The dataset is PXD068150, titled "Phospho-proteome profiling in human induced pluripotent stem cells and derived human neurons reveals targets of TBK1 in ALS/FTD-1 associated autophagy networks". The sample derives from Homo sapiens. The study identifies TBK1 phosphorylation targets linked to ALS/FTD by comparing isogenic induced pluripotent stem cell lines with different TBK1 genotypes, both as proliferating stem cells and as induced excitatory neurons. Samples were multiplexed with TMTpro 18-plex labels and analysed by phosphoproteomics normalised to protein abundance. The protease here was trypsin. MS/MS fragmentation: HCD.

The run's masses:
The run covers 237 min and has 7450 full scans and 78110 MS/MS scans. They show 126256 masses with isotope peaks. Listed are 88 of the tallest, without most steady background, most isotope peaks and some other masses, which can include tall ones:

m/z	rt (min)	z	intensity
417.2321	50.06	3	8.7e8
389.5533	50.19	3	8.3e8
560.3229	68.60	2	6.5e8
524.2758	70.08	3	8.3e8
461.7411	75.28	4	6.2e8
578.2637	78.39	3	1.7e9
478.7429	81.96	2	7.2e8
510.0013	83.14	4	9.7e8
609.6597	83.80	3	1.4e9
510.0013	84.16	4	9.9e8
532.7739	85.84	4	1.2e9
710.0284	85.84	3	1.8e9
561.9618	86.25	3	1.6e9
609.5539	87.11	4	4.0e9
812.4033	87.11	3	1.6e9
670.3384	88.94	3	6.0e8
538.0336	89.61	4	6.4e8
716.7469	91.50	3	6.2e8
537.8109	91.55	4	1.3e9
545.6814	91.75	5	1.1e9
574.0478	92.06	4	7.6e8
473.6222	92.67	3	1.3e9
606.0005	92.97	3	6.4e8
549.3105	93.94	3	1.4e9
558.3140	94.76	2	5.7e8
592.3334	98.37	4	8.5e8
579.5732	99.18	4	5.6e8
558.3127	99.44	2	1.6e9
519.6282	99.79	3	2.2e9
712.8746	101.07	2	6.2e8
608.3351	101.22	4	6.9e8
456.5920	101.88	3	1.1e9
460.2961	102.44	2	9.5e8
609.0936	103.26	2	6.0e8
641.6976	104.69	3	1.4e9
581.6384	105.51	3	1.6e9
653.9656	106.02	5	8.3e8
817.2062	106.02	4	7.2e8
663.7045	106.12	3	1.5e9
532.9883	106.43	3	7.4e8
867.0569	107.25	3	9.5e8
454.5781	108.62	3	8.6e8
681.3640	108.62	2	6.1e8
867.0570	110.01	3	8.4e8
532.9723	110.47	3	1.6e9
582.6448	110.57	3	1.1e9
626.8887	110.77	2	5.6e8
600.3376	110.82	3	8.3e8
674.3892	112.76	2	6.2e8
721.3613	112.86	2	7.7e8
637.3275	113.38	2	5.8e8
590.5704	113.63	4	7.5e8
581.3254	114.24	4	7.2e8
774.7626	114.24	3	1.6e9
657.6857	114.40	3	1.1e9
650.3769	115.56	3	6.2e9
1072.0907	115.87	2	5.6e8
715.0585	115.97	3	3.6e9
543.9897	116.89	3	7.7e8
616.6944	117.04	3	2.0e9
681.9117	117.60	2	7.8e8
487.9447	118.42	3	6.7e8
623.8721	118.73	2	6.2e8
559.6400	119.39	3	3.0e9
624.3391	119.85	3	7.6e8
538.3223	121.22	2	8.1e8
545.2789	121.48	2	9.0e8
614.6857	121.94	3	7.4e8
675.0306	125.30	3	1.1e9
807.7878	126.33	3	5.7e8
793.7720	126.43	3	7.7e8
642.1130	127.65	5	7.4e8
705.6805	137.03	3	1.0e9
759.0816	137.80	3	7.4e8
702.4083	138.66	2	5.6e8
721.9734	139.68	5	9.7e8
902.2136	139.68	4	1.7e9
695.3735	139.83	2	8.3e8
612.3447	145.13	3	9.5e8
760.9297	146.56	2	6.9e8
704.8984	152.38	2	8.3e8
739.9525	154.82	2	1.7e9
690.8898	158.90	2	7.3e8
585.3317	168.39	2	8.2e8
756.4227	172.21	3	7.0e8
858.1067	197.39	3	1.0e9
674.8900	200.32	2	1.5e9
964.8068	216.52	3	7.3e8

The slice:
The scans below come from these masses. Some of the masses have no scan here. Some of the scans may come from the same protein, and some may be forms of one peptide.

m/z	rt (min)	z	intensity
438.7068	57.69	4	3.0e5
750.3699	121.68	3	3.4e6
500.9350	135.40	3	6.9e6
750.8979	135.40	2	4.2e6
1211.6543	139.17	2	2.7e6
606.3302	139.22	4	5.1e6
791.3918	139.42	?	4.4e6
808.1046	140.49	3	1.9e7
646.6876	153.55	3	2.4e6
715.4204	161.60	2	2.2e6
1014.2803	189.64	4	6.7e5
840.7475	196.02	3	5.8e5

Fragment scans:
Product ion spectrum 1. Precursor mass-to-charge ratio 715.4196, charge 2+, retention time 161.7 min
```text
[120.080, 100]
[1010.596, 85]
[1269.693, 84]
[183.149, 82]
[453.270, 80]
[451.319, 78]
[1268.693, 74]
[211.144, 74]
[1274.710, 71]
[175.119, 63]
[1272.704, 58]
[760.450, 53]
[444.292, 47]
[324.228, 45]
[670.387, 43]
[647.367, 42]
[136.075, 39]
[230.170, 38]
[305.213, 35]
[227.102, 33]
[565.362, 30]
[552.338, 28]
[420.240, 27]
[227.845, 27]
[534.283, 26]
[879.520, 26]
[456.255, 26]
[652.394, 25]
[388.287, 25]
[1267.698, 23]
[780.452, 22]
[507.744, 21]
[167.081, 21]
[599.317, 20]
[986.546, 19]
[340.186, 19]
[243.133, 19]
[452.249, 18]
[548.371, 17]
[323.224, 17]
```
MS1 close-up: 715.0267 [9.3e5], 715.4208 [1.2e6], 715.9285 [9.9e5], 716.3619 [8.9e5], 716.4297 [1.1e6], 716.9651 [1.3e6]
Potential peptides: {"[+304.2071]-DNILPELGVR": "almost certain, 99%"}
Source protein: Cysteine--tRNA ligase, cytoplasmic (CARS1, P49589)
Fragment assignments: 1010.596 y9, 453.270 internal ILPE, 175.119 y1, 760.450 b4, 444.292 y4, 324.228 internal ILP, 670.387 y6, 647.367 b3, 305.213 whole tag, 420.240 b1, 534.283 b2, 879.520 y8-17, 986.546 b6, 340.186 internal LPE

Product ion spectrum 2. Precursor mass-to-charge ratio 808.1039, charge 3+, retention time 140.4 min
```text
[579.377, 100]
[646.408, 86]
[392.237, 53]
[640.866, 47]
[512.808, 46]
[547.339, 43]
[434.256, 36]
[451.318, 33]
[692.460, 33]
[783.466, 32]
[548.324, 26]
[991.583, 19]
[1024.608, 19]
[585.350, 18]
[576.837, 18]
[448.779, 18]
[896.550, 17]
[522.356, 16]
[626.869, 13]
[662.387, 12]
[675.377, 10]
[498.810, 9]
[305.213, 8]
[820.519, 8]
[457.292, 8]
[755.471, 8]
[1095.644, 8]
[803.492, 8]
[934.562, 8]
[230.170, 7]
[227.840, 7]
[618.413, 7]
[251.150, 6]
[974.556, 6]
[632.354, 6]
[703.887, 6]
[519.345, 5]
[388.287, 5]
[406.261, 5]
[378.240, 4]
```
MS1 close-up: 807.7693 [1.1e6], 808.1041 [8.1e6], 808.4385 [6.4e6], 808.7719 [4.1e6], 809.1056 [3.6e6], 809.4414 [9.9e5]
Potential peptides: {"[+304.2071]-EIVHLQAGQC[+47.9847]GNQIGAK[+304.2071]": "more likely than not, 65%", "[+304.2071]-EIVHIQAGQC[+47.9847]GNQIGAK[+304.2071]": "less likely, 25%"}
Source protein: Tubulin beta-4B chain (TUBB4B, P68371) (or a close relative)
Fragment assignments (first sequence): 579.377 y3, 646.408 b3, 392.237 b4(2+), 640.866 b9(2+), 512.808 b6(2+), 547.339 b2, 434.256 b1, 451.318 y1, 692.460 y4, 783.466 b4, 548.324 b7(2+), 991.583 y7, 1024.608 b6, 576.837 b8(2+), 448.779 b5(2+), 896.550 b5, 522.356 y2, 305.213 whole tag, 820.519 y5, 755.471 a4, 1095.644 b7, 803.492 y5-17, 934.562 y6, 618.413 a3, 251.150 internal HL, 974.556 y7-17, 632.354 b9-17(2+), 519.345 a2, 406.261 a1

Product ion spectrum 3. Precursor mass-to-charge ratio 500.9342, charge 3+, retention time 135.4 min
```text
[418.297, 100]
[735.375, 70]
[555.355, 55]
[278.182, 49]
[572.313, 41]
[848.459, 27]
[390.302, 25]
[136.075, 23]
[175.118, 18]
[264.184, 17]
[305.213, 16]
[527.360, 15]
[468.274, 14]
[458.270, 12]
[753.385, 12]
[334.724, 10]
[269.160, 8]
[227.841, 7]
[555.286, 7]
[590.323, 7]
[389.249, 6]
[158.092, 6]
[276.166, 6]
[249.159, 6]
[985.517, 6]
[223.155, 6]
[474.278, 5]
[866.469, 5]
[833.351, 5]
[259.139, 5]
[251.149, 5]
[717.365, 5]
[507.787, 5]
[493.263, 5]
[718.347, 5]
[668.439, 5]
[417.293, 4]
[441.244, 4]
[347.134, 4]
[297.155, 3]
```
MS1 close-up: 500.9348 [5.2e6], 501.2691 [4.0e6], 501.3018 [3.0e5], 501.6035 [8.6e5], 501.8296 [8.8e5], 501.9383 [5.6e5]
Potential peptides: {"[+304.2071]-LHLYNS[+79.9663]LTR": "almost certain, 99%"}
Source protein: Cysteine--tRNA ligase, cytoplasmic (CARS1, P49589)
Fragment assignments: 418.297 b1, 735.375 y6-98, 555.355 b2, 278.182 b2(2+), 572.313 y5-98, 848.459 y7-98, 390.302 a1, 136.075 imm. Y, 175.118 y1, 305.213 whole tag, 527.360 a2, 468.274 precursor-98(3+), 458.270 y4-98, 334.724 b3(2+), 389.249 y3, 158.092 y1-17, 276.166 y2, 985.517 y8-98, 223.155 internal HL-28, 833.351 y6, 259.139 y2-17, 251.149 internal HL, 507.787 b6-98(2+), 493.263 y8-98(2+), 668.439 b3

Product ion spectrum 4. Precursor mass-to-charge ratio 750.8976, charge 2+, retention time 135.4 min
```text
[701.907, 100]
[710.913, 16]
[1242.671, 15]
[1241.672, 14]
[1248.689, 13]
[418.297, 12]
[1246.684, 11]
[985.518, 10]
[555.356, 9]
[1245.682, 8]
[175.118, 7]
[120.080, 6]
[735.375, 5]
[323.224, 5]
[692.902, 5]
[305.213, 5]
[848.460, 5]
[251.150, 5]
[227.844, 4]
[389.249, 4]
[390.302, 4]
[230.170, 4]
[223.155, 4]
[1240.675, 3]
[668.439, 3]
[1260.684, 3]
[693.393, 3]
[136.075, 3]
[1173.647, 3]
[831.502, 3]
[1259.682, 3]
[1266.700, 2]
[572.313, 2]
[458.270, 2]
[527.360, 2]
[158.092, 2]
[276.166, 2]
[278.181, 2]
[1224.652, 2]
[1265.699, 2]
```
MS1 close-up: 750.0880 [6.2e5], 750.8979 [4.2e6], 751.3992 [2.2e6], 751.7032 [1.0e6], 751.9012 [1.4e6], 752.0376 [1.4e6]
Same neutral mass as scan 3, at another charge and at about the same time. Shared peaks include that scan's b1, b2, b3, y1, y2 and y3.
Potential peptides: {"[+304.2071]-LHLYNS[+79.9663]LTR": "almost certain, 99%"}
Source protein: Cysteine--tRNA ligase, cytoplasmic (CARS1, P49589)
Fragment assignments: 701.907 precursor-98(2+), 418.297 b1, 985.518 y8-98, 555.356 b2, 175.118 y1, 735.375 y6-98, 305.213 whole tag, 848.460 y7-98, 251.150 internal HL, 389.249 y3, 390.302 a1, 223.155 internal HL-28, 668.439 b3, 136.075 imm. Y, 831.502 b4, 572.313 y5-98, 458.270 y4-98, 527.360 a2, 158.092 y1-17, 276.166 y2

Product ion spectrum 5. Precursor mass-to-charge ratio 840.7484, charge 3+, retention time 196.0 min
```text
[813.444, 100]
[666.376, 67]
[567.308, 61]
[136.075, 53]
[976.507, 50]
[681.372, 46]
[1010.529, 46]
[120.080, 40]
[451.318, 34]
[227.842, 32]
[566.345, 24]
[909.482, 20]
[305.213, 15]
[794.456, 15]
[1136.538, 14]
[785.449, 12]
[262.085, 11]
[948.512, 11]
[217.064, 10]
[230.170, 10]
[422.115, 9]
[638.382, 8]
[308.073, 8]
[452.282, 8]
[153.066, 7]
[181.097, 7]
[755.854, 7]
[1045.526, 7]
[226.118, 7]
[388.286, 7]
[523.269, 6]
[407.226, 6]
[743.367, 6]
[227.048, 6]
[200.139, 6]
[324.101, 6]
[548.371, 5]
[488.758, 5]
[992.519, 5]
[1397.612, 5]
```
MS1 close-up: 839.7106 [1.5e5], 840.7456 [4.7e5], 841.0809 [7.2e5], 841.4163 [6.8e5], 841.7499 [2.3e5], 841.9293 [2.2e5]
Potential peptides: {"[+304.2071]-FDVFYC[+57.0215]M[+15.9949]NITDIDDK[+304.2071]": "almost certain, 99%"}
Source protein: Cysteine--tRNA ligase, cytoplasmic (CARS1, P49589)
Fragment assignments: 813.444 b4, 666.376 b3, 567.308 b2, 136.075 imm. Y, 976.507 b5, 681.372 y3, 1010.529 y6, 120.080 imm. F, 451.318 y1, 566.345 y2, 909.482 y5, 305.213 whole tag, 794.456 y4, 1136.538 b6, 785.449 a4, 262.085 internal M[+15.9949]N, 948.512 a5, 422.115 internal C[+57.0215]M[+15.9949]N, 638.382 a3, 308.073 internal C[+57.0215]M[+15.9949], 452.282 b1, 324.101 internal YC[+57.0215], 992.519 y6-18, 1397.612 b8

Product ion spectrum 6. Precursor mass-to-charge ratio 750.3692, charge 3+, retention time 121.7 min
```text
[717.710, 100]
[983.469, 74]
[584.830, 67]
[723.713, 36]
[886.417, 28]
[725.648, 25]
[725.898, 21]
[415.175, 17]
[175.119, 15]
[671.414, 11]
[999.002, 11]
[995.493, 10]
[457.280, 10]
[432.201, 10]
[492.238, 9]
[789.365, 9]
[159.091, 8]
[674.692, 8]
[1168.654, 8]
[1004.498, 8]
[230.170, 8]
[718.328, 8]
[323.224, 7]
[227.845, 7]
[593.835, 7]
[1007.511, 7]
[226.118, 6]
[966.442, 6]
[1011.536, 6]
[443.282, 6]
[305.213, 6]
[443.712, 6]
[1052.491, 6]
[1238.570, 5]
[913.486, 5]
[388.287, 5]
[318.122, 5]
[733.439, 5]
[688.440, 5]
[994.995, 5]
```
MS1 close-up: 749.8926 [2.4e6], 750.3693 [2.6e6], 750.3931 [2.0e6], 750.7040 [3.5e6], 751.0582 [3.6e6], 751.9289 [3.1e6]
Potential peptides: {"[+304.2071]-RVQPQWS[+79.9663]PPAGTQPC[+57.0215]R": "almost certain, 99%"}
Source protein: Cysteine--tRNA ligase, cytoplasmic (CARS1, P49589)
Fragment assignments: 717.710 precursor-98(3+), 983.469 y9, 584.830 b7-98(2+), 886.417 y8, 415.175 y3-17, 175.119 y1, 671.414 b3-17, 457.280 b5(2+), 432.201 y3, 492.238 y9(2+), 789.365 y7, 159.091 imm. W, 1168.654 b7-98, 718.328 y6, 226.118 internal QP, 966.442 y9-17, 305.213 whole tag, 443.712 y8(2+), 1052.491 y10-98, 1238.570 y11-98, 318.122 y2-17, 688.440 b3

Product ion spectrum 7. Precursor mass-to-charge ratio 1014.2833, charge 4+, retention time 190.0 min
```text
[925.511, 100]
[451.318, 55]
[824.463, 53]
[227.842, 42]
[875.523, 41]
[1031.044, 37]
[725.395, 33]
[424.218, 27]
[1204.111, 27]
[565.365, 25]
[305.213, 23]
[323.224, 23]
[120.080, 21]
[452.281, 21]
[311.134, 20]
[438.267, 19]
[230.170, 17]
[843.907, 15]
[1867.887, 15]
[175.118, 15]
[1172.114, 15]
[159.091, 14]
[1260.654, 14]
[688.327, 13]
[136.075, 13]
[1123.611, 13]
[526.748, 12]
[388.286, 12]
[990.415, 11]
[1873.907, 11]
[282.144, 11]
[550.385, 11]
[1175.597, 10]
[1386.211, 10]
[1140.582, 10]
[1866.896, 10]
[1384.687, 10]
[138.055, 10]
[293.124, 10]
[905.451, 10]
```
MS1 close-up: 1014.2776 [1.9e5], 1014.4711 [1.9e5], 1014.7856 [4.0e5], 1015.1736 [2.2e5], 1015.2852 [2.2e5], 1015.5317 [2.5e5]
Potential peptides: {"[+304.2071]-EVDEQM[+15.9949]LNVQNK[+304.2071]N[+0.9840]SSYFVEWIPNNVK[+304.2071]": "less likely, 20%", "[+304.2071]-EVDEQM[+15.9949]LNVQN[+0.9840]K[+304.2071]NSSYFVEWIPNNVK[+304.2071]": "less likely, 20%", "[+304.2071]-EVDEQM[+15.9949]LN[+0.9840]VQNK[+304.2071]NSSYFVEWIPNNVK[+304.2071]": "less likely, 15%"}
Source protein: Tubulin beta-4B chain (TUBB4B, P68371) (or a close relative), if the peptide is right
Fragment assignments (first sequence): 451.318 y1, 875.523 y5, 305.213 whole tag, 120.080 imm. F, 438.267 y5(2+), 159.091 imm. W, 136.075 imm. Y, 550.385 y2, 905.451 b5

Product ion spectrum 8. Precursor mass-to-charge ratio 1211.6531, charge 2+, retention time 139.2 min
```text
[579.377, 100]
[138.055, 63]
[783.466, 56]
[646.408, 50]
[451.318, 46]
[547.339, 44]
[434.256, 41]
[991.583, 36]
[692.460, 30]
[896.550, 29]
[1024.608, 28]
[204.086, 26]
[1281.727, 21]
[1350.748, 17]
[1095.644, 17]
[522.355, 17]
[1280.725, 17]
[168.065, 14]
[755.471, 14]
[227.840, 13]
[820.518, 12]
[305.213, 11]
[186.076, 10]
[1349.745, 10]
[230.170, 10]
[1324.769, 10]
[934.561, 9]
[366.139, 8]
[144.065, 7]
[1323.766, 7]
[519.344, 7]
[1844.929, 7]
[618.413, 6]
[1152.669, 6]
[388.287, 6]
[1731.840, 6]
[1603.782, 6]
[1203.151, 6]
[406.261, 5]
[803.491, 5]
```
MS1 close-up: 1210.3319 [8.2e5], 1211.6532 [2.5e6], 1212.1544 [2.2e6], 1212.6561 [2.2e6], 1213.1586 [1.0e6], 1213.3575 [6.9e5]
Potential peptides: {"[+304.2071]-EIVHLQAGQC[+47.9847]GNQIGAK[+304.2071]": "more likely than not, 65%", "[+304.2071]-EIVHIQAGQC[+47.9847]GNQIGAK[+304.2071]": "less likely, 25%"}
Source protein: Tubulin beta-4B chain (TUBB4B, P68371) (or a close relative)
Fragment assignments (first sequence): 579.377 y3, 783.466 b4, 646.408 b3, 451.318 y1, 547.339 b2, 434.256 b1, 991.583 y7, 692.460 y4, 896.550 b5, 1024.608 b6, 1281.727 b9 isotope, 1095.644 b7, 522.355 y2, 1280.725 b9, 755.471 a4, 820.518 y5, 305.213 whole tag, 934.561 y6, 519.344 a2, 618.413 a3, 1152.669 b8, 406.261 a1, 803.491 y5-17

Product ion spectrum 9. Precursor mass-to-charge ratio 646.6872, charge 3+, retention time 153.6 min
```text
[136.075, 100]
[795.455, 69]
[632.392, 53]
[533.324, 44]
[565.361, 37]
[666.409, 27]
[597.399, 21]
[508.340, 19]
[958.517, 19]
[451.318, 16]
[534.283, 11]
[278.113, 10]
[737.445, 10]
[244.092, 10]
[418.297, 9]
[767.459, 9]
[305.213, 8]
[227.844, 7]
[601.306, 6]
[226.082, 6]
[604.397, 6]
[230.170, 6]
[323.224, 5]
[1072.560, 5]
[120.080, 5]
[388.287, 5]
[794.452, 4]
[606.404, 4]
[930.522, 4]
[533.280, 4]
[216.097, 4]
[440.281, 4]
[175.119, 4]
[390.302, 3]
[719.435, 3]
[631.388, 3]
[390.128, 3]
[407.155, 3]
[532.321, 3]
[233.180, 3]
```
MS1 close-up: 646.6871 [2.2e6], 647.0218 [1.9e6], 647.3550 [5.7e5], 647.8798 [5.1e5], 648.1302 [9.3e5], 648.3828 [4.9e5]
Potential peptides: {"[+304.2071]-IN[+0.9840]VYYNEATGGK[+304.2071]": "almost certain, 99%"}
Source protein: Tubulin beta-4B chain (TUBB4B, P68371)
Fragment assignments: 136.075 imm. Y, 795.455 b4, 632.392 b3, 533.324 b2, 565.361 y3, 666.409 y4, 508.340 y2, 958.517 b5, 451.318 y1, 278.113 internal YN, 737.445 y5, 244.092 internal NE, 418.297 b1, 767.459 a4, 305.213 whole tag, 226.082 internal NE-18, 604.397 a3, 1072.560 b6, 930.522 a5, 216.097 internal TGG, 390.302 a1, 719.435 y5-18, 407.155 internal YNE

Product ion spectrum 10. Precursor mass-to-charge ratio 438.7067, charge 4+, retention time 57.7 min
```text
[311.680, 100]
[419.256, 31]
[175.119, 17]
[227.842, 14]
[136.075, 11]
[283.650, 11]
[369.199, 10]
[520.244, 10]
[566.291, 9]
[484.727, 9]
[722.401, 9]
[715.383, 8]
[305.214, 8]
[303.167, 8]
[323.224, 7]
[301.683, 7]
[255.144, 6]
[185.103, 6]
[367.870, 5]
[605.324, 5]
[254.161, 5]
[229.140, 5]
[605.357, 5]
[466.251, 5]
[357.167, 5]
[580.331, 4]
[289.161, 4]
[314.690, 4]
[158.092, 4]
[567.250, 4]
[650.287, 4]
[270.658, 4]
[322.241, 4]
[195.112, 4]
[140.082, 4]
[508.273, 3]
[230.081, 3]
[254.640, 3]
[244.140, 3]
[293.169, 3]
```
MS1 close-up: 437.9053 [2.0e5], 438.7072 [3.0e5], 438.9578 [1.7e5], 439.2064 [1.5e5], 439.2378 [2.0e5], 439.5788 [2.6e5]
Potential peptides: {"[+304.2071]-NM[+15.9949]M[+15.9949]AAC[+57.0215]DPRHGR": "almost certain, 99%"}
Source protein: Tubulin beta-4B chain (TUBB4B, P68371) (or a close relative)
Fragment assignments: 311.680 y5(2+), 419.256 b1, 175.119 y1, 369.199 y3, 520.244 y9(2+), 566.291 b2, 484.727 y8(2+), 305.214 whole tag, 303.167 y5-17(2+), 185.103 y3(2+), 605.324 y5-17, 254.161 internal PR, 158.092 y1-17, 508.273 y4-17, 254.640 y4-17(2+)

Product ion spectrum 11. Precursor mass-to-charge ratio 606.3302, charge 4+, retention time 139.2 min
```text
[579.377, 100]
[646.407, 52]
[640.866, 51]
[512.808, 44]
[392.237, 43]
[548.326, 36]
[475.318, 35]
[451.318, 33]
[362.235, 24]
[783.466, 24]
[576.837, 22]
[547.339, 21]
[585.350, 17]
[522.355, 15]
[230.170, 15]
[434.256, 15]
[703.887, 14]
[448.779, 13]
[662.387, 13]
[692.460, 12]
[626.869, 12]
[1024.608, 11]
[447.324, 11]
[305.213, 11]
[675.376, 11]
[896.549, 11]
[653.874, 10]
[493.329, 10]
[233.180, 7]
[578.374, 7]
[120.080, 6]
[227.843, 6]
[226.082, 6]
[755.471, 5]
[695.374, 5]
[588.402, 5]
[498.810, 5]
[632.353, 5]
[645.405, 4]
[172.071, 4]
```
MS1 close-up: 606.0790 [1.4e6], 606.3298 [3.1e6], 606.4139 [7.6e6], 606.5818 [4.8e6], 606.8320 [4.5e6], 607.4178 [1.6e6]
Potential peptides: {"[+304.2071]-EIVHLQAGQC[+47.9847]GNQIGAK[+304.2071]": "about even, 60%", "[+304.2071]-EIVHIQAGQC[+47.9847]GNQIGAK[+304.2071]": "less likely, 25%"}
Source protein: Tubulin beta-4B chain (TUBB4B, P68371) (or a close relative)
Fragment assignments (first sequence): 579.377 y3, 646.407 b3, 640.866 b9(2+), 512.808 b6(2+), 392.237 b4(2+), 548.326 b7(2+), 451.318 y1, 783.466 b4, 576.837 b8(2+), 547.339 b2, 522.355 y2, 434.256 b1, 448.779 b5(2+), 692.460 y4, 1024.608 b6, 305.213 whole tag, 896.549 b5, 755.471 a4, 632.353 b9-17(2+), 172.071 internal GN

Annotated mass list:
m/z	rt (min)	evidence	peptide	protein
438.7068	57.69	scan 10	[+304.2071]-NM[+15.9949]M[+15.9949]AAC[+57.0215]DPRHGR	TUBB4B (or a close relative)
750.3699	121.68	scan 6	[+304.2071]-RVQPQWS[+79.9663]PPAGTQPC[+57.0215]R	CARS1
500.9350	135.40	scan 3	[+304.2071]-LHLYNS[+79.9663]LTR	CARS1
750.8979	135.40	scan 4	[+304.2071]-LHLYNS[+79.9663]LTR	CARS1
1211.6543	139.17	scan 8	[+304.2071]-EIVHLQAGQC[+47.9847]GNQIGAK[+304.2071] (I or L uncertain)	TUBB4B (or a close relative)
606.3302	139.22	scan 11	[+304.2071]-EIVHLQAGQC[+47.9847]GNQIGAK[+304.2071] (I or L uncertain)	TUBB4B (or a close relative)
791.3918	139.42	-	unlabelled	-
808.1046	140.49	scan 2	[+304.2071]-EIVHLQAGQC[+47.9847]GNQIGAK[+304.2071] (I or L uncertain)	TUBB4B (or a close relative)
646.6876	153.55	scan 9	[+304.2071]-IN[+0.9840]VYYNEATGGK[+304.2071]	TUBB4B
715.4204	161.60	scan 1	[+304.2071]-DNILPELGVR	CARS1
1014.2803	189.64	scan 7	[+304.2071]-EVDEQM[+15.9949]LNVQNK[+304.2071]N[+0.9840]SSYFVEWIPNNVK[+304.2071] (only a guess)	TUBB4B (or a close relative), if the peptide is right
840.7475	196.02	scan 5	[+304.2071]-FDVFYC[+57.0215]M[+15.9949]NITDIDDK[+304.2071]	CARS1

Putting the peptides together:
- Scans 1, 3, 4, 5 and 6: 4 peptides of Cysteine--tRNA ligase, cytoplasmic (CARS1, P49589). These scans cover residues 13-37, 87-101 and 619-628 of its 748 residues.
- Scans 2, 8, 9, 10 and 11: 3 peptides of Tubulin beta-4B chain (TUBB4B, P68371). These scans cover residues 3-19, 47-58 and 298-309 of its 445 residues. 2 of the peptides could also come from a close relative. Scan 7 may belong here too.